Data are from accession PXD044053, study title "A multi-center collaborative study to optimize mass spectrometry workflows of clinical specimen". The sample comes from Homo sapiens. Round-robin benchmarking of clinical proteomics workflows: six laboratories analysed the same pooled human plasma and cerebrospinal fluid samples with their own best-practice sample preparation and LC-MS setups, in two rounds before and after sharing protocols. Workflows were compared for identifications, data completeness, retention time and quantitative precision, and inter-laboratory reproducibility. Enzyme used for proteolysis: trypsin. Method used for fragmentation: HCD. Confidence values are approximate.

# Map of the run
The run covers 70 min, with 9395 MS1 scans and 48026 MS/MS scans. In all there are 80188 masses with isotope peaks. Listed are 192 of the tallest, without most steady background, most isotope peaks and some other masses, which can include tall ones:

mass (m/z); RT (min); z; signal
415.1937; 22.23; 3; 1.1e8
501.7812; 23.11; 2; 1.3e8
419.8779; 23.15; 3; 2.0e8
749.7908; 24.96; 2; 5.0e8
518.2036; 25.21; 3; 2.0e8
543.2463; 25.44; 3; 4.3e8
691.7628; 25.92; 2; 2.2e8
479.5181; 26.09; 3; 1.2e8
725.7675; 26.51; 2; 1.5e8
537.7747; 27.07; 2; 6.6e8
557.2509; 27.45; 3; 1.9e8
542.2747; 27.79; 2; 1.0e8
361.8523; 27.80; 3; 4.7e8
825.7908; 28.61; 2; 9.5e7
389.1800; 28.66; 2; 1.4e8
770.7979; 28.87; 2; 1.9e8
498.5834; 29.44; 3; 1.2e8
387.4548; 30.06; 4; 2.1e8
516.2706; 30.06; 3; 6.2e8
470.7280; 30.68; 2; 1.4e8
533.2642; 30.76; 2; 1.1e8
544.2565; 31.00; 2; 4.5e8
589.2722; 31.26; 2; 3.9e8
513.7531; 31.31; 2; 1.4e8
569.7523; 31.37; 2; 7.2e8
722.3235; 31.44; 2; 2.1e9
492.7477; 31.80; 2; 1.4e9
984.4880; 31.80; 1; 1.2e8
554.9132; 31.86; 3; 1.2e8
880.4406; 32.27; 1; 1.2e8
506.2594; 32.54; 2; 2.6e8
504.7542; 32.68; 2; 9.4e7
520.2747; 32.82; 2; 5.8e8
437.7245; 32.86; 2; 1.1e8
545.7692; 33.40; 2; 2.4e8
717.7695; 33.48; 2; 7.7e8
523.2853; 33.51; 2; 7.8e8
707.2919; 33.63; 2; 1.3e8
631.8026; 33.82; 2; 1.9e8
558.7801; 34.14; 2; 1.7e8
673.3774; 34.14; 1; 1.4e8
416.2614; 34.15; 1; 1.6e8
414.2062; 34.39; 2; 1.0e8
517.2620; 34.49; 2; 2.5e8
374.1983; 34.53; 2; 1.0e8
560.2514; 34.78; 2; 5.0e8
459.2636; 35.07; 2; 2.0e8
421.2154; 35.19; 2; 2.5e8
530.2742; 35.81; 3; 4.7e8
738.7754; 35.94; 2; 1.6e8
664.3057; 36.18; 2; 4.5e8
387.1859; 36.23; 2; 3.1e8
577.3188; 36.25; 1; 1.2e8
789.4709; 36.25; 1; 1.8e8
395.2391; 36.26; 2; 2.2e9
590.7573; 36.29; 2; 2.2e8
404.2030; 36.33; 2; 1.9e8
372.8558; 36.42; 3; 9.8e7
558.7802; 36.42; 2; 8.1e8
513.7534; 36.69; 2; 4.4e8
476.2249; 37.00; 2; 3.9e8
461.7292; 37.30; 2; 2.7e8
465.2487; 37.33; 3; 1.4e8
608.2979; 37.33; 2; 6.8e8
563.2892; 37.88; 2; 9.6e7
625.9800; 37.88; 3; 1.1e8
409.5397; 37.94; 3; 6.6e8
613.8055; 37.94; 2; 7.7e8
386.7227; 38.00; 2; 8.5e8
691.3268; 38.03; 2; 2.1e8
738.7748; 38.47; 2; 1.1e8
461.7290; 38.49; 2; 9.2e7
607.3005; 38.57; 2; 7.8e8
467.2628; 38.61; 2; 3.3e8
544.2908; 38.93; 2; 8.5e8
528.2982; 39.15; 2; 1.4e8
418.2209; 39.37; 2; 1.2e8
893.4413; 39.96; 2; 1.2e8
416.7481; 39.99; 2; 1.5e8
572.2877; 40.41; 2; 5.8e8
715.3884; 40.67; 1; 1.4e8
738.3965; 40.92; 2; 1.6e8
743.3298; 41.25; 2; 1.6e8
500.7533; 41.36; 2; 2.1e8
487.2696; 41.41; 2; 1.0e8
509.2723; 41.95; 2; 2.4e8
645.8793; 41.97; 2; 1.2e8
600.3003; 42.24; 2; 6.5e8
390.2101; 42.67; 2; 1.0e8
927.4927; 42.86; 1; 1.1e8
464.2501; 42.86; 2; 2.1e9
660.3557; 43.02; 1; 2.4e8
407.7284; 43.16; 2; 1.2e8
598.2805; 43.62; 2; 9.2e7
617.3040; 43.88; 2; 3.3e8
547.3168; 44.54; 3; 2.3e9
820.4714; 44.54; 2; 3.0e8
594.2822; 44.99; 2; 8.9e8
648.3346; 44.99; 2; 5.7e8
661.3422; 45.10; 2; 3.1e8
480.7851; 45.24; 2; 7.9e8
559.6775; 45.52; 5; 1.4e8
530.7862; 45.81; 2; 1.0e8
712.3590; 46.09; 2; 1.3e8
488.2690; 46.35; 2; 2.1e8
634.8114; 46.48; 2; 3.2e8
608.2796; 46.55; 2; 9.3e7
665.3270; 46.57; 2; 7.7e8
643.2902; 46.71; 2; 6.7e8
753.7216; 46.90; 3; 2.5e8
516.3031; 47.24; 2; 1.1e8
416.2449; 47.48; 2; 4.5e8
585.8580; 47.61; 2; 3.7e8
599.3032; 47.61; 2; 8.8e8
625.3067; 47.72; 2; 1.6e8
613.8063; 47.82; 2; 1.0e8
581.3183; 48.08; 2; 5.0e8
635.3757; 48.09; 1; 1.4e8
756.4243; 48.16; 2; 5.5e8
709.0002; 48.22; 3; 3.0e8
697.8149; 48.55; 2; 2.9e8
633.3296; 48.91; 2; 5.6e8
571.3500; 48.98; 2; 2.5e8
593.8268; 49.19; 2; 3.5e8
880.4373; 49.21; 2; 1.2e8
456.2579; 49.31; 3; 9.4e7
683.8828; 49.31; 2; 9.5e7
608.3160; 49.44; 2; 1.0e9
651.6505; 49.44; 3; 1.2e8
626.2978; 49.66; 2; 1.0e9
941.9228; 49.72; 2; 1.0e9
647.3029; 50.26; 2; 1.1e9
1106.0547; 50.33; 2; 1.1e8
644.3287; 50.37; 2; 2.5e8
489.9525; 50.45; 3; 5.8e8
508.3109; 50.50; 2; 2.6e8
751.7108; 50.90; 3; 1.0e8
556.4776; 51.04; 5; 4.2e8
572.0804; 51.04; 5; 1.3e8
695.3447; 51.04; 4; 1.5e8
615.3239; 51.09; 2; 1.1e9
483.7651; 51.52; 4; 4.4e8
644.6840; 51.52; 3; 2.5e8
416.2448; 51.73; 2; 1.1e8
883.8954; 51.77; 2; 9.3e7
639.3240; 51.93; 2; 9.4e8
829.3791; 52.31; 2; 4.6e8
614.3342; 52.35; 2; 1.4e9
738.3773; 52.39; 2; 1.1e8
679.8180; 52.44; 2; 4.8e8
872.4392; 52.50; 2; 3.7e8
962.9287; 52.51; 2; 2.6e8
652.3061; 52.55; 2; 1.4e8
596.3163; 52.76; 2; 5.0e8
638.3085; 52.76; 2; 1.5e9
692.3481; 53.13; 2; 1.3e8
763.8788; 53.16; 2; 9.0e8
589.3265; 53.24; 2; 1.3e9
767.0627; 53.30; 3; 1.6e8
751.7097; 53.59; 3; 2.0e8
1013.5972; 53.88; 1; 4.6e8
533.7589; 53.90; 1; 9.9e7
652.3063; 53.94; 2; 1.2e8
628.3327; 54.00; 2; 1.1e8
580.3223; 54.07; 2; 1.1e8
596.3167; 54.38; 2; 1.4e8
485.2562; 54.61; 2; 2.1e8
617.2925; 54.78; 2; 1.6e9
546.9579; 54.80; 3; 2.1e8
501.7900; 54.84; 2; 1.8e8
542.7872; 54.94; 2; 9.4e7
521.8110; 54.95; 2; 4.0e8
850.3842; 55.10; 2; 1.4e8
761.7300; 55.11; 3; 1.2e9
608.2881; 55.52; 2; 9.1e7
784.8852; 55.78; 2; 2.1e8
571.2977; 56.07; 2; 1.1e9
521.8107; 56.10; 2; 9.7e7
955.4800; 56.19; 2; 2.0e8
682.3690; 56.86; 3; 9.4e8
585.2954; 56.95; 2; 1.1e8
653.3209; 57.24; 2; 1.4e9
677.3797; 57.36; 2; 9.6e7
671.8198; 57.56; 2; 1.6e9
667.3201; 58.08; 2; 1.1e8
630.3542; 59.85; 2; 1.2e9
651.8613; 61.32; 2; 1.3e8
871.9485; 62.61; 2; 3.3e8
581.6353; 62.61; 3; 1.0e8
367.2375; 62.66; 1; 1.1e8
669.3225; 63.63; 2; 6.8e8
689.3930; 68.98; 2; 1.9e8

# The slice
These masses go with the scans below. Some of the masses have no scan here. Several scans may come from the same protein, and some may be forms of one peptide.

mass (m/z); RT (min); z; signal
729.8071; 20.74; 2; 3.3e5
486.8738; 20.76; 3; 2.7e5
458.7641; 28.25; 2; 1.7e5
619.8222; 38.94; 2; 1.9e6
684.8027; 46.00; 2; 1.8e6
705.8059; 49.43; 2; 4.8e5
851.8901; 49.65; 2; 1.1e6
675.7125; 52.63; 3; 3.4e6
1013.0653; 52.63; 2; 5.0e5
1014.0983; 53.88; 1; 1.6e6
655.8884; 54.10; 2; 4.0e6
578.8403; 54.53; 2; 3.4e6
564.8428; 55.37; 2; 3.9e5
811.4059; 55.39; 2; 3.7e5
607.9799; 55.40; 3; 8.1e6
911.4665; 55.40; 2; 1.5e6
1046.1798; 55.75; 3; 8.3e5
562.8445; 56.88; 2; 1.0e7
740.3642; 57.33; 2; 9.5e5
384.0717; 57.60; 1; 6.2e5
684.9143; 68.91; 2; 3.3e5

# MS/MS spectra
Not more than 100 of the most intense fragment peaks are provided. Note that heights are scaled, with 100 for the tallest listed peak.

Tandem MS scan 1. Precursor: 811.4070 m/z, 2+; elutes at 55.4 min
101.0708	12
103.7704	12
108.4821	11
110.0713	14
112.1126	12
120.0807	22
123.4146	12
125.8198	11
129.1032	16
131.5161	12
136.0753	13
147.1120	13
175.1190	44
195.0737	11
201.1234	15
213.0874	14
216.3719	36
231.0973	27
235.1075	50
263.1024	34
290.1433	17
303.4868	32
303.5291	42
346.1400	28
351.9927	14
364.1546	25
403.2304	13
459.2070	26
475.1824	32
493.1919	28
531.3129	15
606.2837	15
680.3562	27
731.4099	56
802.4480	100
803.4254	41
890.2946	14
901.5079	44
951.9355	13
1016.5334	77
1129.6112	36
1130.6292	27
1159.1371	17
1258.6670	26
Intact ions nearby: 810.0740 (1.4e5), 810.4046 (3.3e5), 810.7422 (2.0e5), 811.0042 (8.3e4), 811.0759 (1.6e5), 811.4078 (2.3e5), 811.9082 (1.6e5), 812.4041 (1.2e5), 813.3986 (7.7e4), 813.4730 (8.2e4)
Peak annotations:
mz,ion
120.0807,immonium F
175.1190,y(1)
213.0874,int(TE-H2O)
231.0973,int(TE)
235.1075,a(2)
263.1024,b(2)
290.1433,y(2)
346.1400,b(3)-H2O
364.1546,b(3)
403.2304,y(3)
459.2070,int(TELD)
475.1824,b(4)-H2O
493.1919,b(4)
606.2837,b(5)
680.3562,y(12)++
731.4099,y(6)
802.4480,y(7)
901.5079,y(8)
1016.5334,y(9)
1129.6112,y(10)
1258.6670,y(11)
Candidates:
1. DFTELDVAAEKIDR [99%]

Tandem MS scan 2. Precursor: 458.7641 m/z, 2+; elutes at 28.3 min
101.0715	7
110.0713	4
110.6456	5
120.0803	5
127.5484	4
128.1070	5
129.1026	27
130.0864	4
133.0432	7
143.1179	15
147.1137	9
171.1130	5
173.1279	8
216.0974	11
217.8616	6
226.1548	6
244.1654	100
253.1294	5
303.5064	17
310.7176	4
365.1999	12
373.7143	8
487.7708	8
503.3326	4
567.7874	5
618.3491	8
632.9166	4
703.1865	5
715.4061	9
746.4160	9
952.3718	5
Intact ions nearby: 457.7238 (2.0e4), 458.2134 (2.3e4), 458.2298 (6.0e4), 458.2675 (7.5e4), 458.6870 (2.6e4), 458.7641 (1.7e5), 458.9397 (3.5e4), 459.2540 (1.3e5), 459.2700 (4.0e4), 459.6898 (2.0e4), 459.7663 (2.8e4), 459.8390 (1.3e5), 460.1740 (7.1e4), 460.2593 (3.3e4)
Peak annotations:
mz,ion
101.0715,immonium Q
129.1026,y(1)-H2O
130.0864,y(1)-NH3
143.1179,a(2)
147.1137,y(1)
171.1130,b(2)
365.1999,y(6)-NH3++
373.7143,y(6)++
503.3326,y(4)
618.3491,y(5)
746.4160,y(6)
Candidates:
1. GLQDSIRK [80%]
2. something else [20%]

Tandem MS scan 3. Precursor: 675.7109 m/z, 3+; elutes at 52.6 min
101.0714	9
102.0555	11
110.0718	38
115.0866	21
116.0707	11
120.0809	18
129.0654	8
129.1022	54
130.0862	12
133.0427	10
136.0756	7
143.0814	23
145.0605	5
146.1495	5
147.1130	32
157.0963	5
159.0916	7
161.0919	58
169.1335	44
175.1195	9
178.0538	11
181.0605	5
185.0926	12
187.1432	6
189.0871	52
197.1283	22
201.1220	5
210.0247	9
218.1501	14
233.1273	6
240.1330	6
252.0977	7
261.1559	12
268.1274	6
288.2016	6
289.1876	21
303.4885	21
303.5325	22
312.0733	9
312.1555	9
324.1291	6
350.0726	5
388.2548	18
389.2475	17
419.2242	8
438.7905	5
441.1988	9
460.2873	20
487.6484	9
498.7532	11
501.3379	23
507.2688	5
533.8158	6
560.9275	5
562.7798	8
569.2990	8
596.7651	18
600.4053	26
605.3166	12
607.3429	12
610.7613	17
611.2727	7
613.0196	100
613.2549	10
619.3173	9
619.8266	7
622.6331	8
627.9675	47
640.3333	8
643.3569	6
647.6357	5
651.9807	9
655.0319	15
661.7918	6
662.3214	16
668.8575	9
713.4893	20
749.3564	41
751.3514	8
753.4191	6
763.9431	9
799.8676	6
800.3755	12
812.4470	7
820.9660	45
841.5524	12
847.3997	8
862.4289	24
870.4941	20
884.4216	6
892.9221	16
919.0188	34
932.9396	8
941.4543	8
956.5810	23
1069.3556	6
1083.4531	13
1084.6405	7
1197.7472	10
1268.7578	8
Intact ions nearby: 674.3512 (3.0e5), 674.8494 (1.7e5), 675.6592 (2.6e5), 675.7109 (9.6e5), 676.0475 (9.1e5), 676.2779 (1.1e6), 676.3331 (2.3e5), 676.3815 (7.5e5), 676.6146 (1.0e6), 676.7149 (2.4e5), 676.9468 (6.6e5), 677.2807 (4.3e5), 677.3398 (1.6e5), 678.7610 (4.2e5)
Peak annotations:
mz,ion
101.0714,immonium Q
102.0555,immonium E
129.1022,y(1)-H2O
130.0862,y(1)-NH3
147.1130,y(1)
161.0919,a(2)
189.0871,b(2)
201.1220,y(2)-NH3
218.1501,y(2)
268.1274,b(3)-H2O
289.1876,y(3)
312.1555,int(PVD)
388.2548,y(4)
441.1988,int(PVDE)
501.3379,y(5)
533.8158,y(10)-H2O++
600.4053,y(6)
611.2727,b(6)-H2O
613.0196,y(17)+++
640.3333,int(PVDEKA)
713.4893,y(7)
812.4470,y(15)-NH3++
820.9660,y(15)++
841.5524,y(8)
870.4941,y(16)++
919.0188,y(17)++
956.5810,y(9)
1084.6405,y(10)
1268.7578,y(12)
Candidates:
1. TSPVDEKALQDQLVLVAAK [99%]

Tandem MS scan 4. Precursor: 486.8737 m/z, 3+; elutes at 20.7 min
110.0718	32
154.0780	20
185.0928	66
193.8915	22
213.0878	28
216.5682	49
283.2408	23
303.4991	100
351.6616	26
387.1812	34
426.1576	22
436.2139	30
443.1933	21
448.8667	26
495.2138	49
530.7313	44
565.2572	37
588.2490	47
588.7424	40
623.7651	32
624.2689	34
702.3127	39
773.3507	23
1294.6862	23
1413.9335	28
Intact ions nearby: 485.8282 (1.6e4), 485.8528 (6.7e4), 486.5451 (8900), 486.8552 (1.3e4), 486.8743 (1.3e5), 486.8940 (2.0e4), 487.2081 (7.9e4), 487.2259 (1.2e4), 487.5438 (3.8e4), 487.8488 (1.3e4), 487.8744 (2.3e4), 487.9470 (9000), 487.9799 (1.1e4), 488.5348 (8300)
Peak annotations:
mz,ion
110.0718,immonium H
185.0928,a(2)
213.0878,b(2)
351.6616,y(6)++
387.1812,y(7)++
436.2139,y(4)
443.1933,y(8)-NH3++
495.2138,y(9)++
530.7313,y(10)++
565.2572,y(5)
588.2490,y(11)++
623.7651,y(12)++
624.2689,y(12)++ M+1
702.3127,y(6)
773.3507,y(7)
Candidates:
1. DPADASEAHESSSR [99%]

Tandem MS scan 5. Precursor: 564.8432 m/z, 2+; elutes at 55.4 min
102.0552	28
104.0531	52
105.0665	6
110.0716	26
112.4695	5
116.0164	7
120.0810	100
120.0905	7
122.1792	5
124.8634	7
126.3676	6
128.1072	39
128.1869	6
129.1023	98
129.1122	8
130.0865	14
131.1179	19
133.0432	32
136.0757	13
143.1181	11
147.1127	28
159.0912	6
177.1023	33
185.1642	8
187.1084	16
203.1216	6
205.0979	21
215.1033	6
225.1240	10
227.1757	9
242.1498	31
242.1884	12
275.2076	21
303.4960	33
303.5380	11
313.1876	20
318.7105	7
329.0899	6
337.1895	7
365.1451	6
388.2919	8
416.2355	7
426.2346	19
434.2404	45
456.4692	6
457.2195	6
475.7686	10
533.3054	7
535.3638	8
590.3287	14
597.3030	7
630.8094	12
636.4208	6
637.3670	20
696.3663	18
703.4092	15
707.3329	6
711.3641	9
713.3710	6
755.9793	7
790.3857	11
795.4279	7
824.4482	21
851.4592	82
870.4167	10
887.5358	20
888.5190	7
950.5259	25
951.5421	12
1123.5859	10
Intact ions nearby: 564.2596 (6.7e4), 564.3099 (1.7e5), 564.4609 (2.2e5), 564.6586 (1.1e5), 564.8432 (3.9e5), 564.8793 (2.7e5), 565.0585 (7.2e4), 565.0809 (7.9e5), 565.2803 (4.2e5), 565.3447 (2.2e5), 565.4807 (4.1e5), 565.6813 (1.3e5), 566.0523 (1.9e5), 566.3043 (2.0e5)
Peak annotations:
mz,ion
129.1023,y(1)-H2O
130.0865,y(1)-NH3
147.1127,y(1)
159.0912,immonium W
225.1240,b(2)-NH3
242.1498,b(2)
313.1876,b(3)
337.1895,y(2)
434.2404,y(3)
533.3054,y(4)
590.3287,y(5)
703.4092,y(6)
887.5358,y(8)
Candidates:
1. LQAILGVPW(+3.99)K [90%]

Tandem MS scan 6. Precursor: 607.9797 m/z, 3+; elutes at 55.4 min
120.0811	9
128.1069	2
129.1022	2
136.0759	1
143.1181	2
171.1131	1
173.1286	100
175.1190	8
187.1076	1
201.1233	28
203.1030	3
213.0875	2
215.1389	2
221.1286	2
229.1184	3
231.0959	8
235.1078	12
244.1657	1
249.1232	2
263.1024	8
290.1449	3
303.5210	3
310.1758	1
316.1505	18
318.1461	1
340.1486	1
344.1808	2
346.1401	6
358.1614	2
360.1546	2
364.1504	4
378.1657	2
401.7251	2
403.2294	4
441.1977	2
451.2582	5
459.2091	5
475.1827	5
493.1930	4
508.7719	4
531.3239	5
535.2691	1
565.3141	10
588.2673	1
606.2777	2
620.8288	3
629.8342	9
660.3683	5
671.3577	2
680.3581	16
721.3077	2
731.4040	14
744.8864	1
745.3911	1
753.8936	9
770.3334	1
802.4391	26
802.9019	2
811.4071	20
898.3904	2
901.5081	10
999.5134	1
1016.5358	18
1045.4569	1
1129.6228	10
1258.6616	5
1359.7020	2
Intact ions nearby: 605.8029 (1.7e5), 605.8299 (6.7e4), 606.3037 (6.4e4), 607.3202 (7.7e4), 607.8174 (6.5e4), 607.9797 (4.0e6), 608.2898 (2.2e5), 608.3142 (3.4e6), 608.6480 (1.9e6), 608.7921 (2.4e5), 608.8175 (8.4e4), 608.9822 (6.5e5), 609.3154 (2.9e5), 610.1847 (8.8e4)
Compared with scan 1, the neutral mass is about 200.12 Da heavier. The peaks in common include scan 1's y(3), y(6), y(7), y(8), y(9), y(10), y(11) and y(12)++.
Peak annotations:
mz,ion
120.0811,immonium F
143.1181,int(VA-CO)
171.1131,int(VA)
173.1286,a(2)
175.1190,y(1)
201.1233,b(2)
203.1030,int(TE-CO)
213.0875,int(TE-H2O)
221.1286,int(FT-CO)
229.1184,int(LD)
231.0959,int(TE)
235.1078,int(DF-CO)
249.1232,int(FT)
263.1024,int(DF)
290.1449,y(2)
316.1505,b(3)
340.1486,int(ELD-H2O)
344.1808,int(TEL)
346.1401,int(DFT-H2O)
358.1614,int(ELD)
360.1546,int(FTE-H2O)
364.1504,int(DFT)
378.1657,int(FTE)
401.7251,y(7)++
403.2294,y(3)
451.2582,y(8)++
459.2091,int(TELD)
493.1930,int(DFTE)
508.7719,y(9)++
531.3239,y(4)
565.3141,y(10)++
620.8288,y(11)-H2O++
629.8342,y(11)++
660.3683,y(5)
671.3577,y(12)-H2O++
680.3581,y(12)++
731.4040,y(6)
744.8864,y(13)-H2O++
745.3911,y(13)-H2O++ M+1
753.8936,y(13)++
802.4391,y(7)
811.4071,y(14)++
901.5081,y(8)
999.5134,y(9)-NH3
1016.5358,y(9)
1129.6228,y(10)
1258.6616,y(11)
1359.7020,y(12)
Candidates:
1. SLDFTELDVAAEKIDR [99%]

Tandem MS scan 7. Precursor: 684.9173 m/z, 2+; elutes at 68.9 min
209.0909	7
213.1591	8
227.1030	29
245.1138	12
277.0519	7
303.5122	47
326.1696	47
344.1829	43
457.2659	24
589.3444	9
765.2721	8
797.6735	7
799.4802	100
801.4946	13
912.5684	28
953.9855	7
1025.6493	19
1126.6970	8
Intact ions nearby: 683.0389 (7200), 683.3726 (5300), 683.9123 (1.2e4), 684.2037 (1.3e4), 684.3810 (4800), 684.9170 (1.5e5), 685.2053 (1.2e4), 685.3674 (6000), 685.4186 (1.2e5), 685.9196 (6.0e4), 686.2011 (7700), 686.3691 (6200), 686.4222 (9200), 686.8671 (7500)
Peak annotations:
mz,ion
213.1591,int(VI)
227.1030,b(2)-H2O
245.1138,b(2)
326.1696,b(3)-H2O
344.1829,b(3)
457.2659,b(4)
589.3444,y(5)
799.4802,y(7)
912.5684,y(8)
1025.6493,y(9)
Candidates:
1. (+42.01)-TTVILPLAPFVR [40%]
2. something else [60%]

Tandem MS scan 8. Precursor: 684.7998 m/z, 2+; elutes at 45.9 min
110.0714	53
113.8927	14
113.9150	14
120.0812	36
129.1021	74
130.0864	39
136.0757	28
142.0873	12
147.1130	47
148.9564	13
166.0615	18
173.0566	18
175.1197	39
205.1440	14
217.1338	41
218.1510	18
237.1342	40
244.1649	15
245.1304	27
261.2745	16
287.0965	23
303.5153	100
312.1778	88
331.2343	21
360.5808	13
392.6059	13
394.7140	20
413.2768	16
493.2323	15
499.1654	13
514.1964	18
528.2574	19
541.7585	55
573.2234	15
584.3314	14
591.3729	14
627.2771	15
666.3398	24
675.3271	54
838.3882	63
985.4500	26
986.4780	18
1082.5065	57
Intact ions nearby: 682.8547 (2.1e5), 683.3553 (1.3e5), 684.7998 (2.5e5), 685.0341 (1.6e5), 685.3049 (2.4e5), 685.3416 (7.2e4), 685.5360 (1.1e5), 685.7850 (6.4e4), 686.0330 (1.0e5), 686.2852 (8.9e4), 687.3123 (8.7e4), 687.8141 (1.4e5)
Peak annotations:
mz,ion
110.0714,immonium H
120.0812,immonium F
136.0757,immonium Y
173.0566,b(2)
175.1197,y(1)
217.1338,int(PF-CO)
245.1304,int(PF)
287.0965,b(3)
312.1778,y(2)
493.2323,y(7)++
514.1964,b(5)-NH3
528.2574,y(4)
541.7585,y(8)++
627.2771,y(10)++
675.3271,y(5)
838.3882,y(6)
985.4500,y(7)
1082.5065,y(8)
Candidates:
1. DGNPFYFTDHR [99%]

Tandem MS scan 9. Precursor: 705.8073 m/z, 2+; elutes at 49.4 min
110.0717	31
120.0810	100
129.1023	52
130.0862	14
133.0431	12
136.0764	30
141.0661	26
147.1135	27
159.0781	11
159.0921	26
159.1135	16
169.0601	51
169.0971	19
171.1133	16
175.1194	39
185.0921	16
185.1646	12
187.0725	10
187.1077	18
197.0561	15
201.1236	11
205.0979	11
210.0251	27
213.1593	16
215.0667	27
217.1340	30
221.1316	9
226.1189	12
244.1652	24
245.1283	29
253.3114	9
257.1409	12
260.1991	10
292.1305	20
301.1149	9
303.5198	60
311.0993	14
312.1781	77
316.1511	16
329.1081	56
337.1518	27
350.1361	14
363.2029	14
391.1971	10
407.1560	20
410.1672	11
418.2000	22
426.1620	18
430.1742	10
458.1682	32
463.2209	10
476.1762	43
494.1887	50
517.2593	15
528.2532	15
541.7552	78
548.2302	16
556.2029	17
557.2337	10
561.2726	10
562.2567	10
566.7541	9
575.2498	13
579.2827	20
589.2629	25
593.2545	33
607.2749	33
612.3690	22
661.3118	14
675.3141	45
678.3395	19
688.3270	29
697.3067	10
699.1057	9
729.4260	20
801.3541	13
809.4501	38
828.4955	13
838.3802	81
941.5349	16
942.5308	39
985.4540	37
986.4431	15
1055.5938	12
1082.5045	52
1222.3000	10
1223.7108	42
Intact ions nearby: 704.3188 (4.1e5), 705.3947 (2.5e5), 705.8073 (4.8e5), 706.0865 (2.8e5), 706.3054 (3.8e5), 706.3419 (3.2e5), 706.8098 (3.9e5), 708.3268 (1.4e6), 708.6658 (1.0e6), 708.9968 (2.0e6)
Against scan 8, the neutral mass is about 42.02 Da heavier. Shared peaks include that scan's y(1), y(2), y(4), y(5), y(6), y(7), y(8) and y(8)++. Shifted by that mass: scan 8's b(2) to 215.0667, b(3) to 329.1081.
Peak annotations:
mz,ion
110.0717,immonium H
120.0810,immonium F
136.0764,immonium Y
175.1194,y(1)
187.0725,a(2)
197.0561,b(2)-H2O
215.0667,b(2)
301.1149,a(3)
311.0993,b(3)-H2O
312.1781,y(2)
329.1081,b(3)
426.1620,b(4)
528.2532,y(4)
541.7552,y(8)++
556.2029,b(5)-NH3
675.3141,y(5)
838.3802,y(6)
985.4540,y(7)
1082.5045,y(8)
Candidates:
1. (+42.01)-DGNPFYFTDHR [75%]
2. something else [25%]

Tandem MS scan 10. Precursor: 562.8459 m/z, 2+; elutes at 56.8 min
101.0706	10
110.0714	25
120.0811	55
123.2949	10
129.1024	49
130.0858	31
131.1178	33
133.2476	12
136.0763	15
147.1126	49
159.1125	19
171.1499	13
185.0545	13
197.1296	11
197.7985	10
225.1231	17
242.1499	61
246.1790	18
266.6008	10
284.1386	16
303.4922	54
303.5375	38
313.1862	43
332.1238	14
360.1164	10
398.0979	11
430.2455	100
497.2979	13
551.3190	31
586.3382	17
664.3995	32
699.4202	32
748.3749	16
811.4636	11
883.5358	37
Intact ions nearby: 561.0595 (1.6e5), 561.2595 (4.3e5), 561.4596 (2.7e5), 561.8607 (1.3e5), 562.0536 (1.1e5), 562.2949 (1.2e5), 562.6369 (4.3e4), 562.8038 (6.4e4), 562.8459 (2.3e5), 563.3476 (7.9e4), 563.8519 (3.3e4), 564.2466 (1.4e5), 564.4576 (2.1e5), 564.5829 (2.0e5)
Compared with scan 5, the neutral mass is about 3.99 Da lighter. Shared peaks include scan 5's b(2), b(3) and y(1). Shifted by that mass: that scan's y(3) to 430.2455, y(5) to 586.3382, y(6) to 699.4202, y(8) to 883.5358.
Peak annotations:
mz,ion
101.0706,immonium Q
129.1024,y(1)-H2O
130.0858,y(1)-NH3
147.1126,y(1)
197.1296,int(VP)
225.1231,b(2)-NH3
242.1499,b(2)
284.1386,int(PW)
313.1862,b(3)
430.2455,y(3)
586.3382,y(5)
699.4202,y(6)
883.5358,y(8)
Candidates:
1. LQAILGVPWK [99%]

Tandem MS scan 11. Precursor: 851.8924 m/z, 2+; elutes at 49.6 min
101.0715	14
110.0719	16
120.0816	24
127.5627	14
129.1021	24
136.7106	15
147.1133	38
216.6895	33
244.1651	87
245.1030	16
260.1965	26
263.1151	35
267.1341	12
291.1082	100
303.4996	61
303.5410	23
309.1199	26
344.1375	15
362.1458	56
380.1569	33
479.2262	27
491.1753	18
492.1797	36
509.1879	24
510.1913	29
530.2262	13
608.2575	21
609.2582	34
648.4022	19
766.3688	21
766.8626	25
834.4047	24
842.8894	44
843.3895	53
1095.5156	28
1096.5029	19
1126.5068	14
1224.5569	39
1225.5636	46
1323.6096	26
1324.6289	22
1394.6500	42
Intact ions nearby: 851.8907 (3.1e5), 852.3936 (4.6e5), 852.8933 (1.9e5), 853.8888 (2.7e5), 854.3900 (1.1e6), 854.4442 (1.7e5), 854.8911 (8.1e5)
Peak annotations:
mz,ion
101.0715,immonium Q
110.0719,immonium H
120.0816,immonium F
129.1021,y(1)-H2O
147.1133,y(1)
260.1965,y(2)
291.1082,b(2)-H2O
309.1199,b(2)
362.1458,b(3)-H2O
380.1569,b(3)
479.2262,b(4)
608.2575,b(5)
648.4022,y(5)
766.3688,y(13)++
842.8894,prec-H2O++
843.3895,prec-NH3++
1095.5156,y(9)
1224.5569,y(10)
1225.5636,y(10) M+1
1323.6096,y(11)
1394.6500,y(12)
Candidates:
1. (+42.01)-EHAVEGDC(+57.02)DFQLLK [85%]
2. something else [15%]

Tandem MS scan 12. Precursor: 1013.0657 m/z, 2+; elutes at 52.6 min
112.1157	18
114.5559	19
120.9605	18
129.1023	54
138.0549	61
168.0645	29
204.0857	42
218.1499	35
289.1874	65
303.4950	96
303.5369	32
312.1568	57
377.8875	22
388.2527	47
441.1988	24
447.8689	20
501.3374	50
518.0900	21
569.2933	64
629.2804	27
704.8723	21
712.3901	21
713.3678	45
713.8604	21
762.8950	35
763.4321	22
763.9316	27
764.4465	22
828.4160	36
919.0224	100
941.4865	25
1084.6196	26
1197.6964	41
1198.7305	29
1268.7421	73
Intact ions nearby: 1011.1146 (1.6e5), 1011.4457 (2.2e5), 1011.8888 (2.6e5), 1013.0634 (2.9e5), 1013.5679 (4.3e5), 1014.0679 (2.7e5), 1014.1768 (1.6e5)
The same neutral mass as scan 3, at another charge and at about the same time. Shared peaks include scan 3's y(2), y(3), y(4), y(5), y(10), y(12) and y(17)++.
Peak annotations:
mz,ion
129.1023,y(1)-H2O
218.1499,y(2)
289.1874,y(3)
312.1568,int(PVD)
388.2527,y(4)
441.1988,int(PVDE)
501.3374,y(5)
569.2933,int(PVDEK)
629.2804,b(6)
713.3678,b(13)++
762.8950,b(14)++
828.4160,b(8)
919.0224,y(17)++
941.4865,b(9)
1084.6196,y(10)
1197.6964,y(11)
1268.7421,y(12)
Candidates:
1. TSPVDEKALQDQLVLVAAK [99%]

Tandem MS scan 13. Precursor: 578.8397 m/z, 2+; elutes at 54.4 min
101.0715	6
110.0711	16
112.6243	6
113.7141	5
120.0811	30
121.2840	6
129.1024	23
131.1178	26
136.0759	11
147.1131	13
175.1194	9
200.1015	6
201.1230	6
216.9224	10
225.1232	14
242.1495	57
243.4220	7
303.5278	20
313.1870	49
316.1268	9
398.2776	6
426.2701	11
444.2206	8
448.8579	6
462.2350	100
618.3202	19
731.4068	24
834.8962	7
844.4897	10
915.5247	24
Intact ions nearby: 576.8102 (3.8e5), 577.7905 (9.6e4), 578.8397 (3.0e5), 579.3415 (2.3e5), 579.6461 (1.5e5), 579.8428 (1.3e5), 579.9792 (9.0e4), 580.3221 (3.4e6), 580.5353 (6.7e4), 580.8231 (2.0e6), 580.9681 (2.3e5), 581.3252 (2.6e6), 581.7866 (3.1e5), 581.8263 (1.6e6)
Relative to scan 10, the neutral mass is about 31.99 Da heavier. The peaks in common include scan 10's b(2), b(3) and y(1). Shifted by that mass: that scan's y(3) to 462.2350, y(5) to 618.3202, y(6) to 731.4068, y(8) to 915.5247.
Peak annotations:
mz,ion
101.0715,immonium Q
129.1024,y(1)-H2O
147.1131,y(1)
200.1015,int(QA)
225.1232,b(2)-NH3
242.1495,b(2)
313.1870,b(3)
316.1268,int(PW(+31.99))
398.2776,a(4)
426.2701,b(4)
444.2206,y(3)-H2O
462.2350,y(3)
618.3202,y(5)
731.4068,y(6)
844.4897,y(7)
915.5247,y(8)
Candidates:
1. LQAILGVPW(+31.99)K [90%]

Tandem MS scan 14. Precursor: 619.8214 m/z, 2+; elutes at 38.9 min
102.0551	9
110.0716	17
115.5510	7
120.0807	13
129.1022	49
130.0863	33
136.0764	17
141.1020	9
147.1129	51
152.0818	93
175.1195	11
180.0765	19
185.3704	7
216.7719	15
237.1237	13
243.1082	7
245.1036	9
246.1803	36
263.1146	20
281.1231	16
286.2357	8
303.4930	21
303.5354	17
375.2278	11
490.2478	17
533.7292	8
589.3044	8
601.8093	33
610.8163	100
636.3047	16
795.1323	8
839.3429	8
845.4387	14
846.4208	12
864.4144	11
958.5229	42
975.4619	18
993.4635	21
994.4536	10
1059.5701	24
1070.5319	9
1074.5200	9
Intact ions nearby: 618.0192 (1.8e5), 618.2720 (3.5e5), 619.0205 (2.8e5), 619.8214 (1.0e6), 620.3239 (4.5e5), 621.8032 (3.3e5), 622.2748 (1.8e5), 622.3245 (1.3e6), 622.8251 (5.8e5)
Peak annotations:
mz,ion
102.0551,immonium E
110.0716,immonium H
129.1022,y(1)-H2O
130.0863,y(1)-NH3
147.1129,y(1)
152.0818,a(1)
180.0765,b(1)
243.1082,int(NQ)
246.1803,y(2)
263.1146,b(2)-H2O
281.1231,b(2)
375.2278,y(3)
490.2478,y(4)
610.8163,prec-H2O++
636.3047,b(5)
845.4387,y(7)
846.4208,b(7)-H2O
864.4144,b(7)
958.5229,y(8)
975.4619,b(8)-H2O
993.4635,b(8)
1059.5701,y(9)
1074.5200,b(9)-H2O
Candidates:
1. (+42.01)-HTLNQIDEVK [85%]
2. something else [15%]

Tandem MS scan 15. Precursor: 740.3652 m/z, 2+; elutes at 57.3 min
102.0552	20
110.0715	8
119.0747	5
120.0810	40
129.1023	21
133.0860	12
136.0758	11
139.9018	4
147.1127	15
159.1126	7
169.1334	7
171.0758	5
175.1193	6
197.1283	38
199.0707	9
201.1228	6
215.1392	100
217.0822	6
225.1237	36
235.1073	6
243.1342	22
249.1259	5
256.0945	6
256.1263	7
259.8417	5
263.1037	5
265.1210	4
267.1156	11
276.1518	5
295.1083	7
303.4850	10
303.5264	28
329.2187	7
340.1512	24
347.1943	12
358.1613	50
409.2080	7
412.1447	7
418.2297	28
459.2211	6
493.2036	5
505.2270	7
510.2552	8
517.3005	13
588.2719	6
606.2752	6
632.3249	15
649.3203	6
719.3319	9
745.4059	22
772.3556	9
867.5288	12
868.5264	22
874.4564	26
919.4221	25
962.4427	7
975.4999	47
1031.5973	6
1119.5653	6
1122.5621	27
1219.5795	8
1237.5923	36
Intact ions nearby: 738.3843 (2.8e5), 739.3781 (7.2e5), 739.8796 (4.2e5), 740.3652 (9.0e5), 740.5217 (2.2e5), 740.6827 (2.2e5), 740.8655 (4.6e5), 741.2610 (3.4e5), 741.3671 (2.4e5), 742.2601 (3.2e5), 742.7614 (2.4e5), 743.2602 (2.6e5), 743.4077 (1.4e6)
Peak annotations:
mz,ion
102.0552,a(1)
120.0810,immonium F
129.1023,y(1)-H2O
147.1127,y(1)
215.1392,a(2)
225.1237,b(2)-H2O
235.1073,int(DF-CO)
243.1342,b(2)
263.1037,int(DF)
276.1518,y(2)
340.1512,b(3)-H2O
347.1943,y(3)
358.1613,b(3)
418.2297,y(4)
505.2270,b(4)
517.3005,y(5)
588.2719,b(5)-H2O
606.2752,b(5)
632.3249,y(6)
745.4059,y(7)
874.4564,y(8)
975.4999,y(9)
1122.5621,y(10)
1219.5795,y(11)-H2O
1237.5923,y(11)
Candidates:
1. (+42.01)-SLDFTELDVAAEK [80%]
2. something else [20%]

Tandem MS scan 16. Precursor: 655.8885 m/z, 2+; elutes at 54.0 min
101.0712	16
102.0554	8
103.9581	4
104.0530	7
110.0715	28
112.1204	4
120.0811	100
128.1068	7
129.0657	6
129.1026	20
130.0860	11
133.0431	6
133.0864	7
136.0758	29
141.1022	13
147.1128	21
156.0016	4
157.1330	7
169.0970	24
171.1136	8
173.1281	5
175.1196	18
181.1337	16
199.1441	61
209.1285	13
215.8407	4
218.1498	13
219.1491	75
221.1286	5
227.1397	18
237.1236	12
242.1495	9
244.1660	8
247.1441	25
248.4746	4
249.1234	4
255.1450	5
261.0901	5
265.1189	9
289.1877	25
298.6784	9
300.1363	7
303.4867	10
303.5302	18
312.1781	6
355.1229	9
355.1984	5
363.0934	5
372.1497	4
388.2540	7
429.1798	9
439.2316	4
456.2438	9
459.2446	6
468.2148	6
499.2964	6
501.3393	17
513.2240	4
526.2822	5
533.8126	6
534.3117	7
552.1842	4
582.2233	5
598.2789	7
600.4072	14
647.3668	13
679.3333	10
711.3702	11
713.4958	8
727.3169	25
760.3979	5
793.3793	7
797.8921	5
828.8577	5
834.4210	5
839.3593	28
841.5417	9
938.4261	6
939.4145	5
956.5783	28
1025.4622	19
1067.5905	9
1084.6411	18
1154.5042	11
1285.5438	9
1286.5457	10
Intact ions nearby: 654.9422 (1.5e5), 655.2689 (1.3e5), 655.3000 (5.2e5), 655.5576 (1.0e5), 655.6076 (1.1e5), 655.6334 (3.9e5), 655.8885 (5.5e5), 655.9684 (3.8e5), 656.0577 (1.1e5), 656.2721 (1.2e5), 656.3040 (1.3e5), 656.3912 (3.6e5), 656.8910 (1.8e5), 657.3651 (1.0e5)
Against scan 3, this peptide measures about 714.35 Da lighter. The peaks in common include that scan's y(3), y(4), y(5), y(6), y(7), y(8), y(9) and y(10).
Peak annotations:
mz,ion
101.0712,immonium Q
129.1026,y(1)-H2O
130.0860,y(1)-NH3
147.1128,y(1)
199.1441,a(2)
209.1285,b(2)-H2O
218.1498,y(2)
227.1397,b(2)
242.1495,int(VAA)
289.1877,y(3)
355.1984,b(3)
372.1497,int(QDQ)
388.2540,y(4)
456.2438,int(DQLV)
501.3393,y(5)
533.8126,y(10)-H2O++
534.3117,y(10)-NH3++
598.2789,b(5)
600.4072,y(6)
647.3668,prec-NH3++
711.3702,b(6)
713.4958,y(7)
841.5417,y(8)
956.5783,y(9)
1084.6411,y(10)
Candidates:
1. (+42.01)-ALQDQLVLVAAK [85%]
2. something else [15%]

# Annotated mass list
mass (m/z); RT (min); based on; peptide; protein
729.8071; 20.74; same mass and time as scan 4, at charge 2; DPADASEAHESSSR; CHGB
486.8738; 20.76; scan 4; DPADASEAHESSSR; CHGB
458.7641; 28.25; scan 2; GLQDSIRK (uncertain); DSP, if the peptide is right
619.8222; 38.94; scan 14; (+42.01)-HTLNQIDEVK; AHSG
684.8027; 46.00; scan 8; DGNPFYFTDHR; CHL1
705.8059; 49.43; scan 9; (+42.01)-DGNPFYFTDHR (uncertain); CHL1, if the peptide is right
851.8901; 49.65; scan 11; (+42.01)-EHAVEGDC(+57.02)DFQLLK; AHSG
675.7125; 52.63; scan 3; TSPVDEKALQDQLVLVAAK; AGT
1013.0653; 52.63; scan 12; TSPVDEKALQDQLVLVAAK; AGT
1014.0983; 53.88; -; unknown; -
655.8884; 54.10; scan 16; (+42.01)-ALQDQLVLVAAK; AGT
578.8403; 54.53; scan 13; LQAILGVPW(+31.99)K; AGT
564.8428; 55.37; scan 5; LQAILGVPW(+3.99)K; AGT
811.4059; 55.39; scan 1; DFTELDVAAEKIDR; AGT
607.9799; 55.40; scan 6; SLDFTELDVAAEKIDR; AGT
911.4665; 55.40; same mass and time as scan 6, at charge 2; SLDFTELDVAAEKIDR; AGT
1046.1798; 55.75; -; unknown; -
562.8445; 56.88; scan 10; LQAILGVPWK; AGT
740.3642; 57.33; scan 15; (+42.01)-SLDFTELDVAAEK (uncertain); AGT, if the peptide is right
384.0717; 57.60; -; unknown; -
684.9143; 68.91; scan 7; (+42.01)-TTVILPLAPFVR (only a guess); CHL1, if the peptide is right

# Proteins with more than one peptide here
- Scans 1, 3, 5, 6, 10, 12, 13 and 16: 5 peptides of Angiotensinogen (AGT, P01019). These scans cover residues 67-85, 149-158 and 229-244 of its 476 residues. Scan 15 may belong here too.
- Scans 11 and 14: 2 peptides of Alpha-2-HS-glycoprotein (AHSG, P02765). These scans cover residues 58-67 and 107-120 of its 367 residues.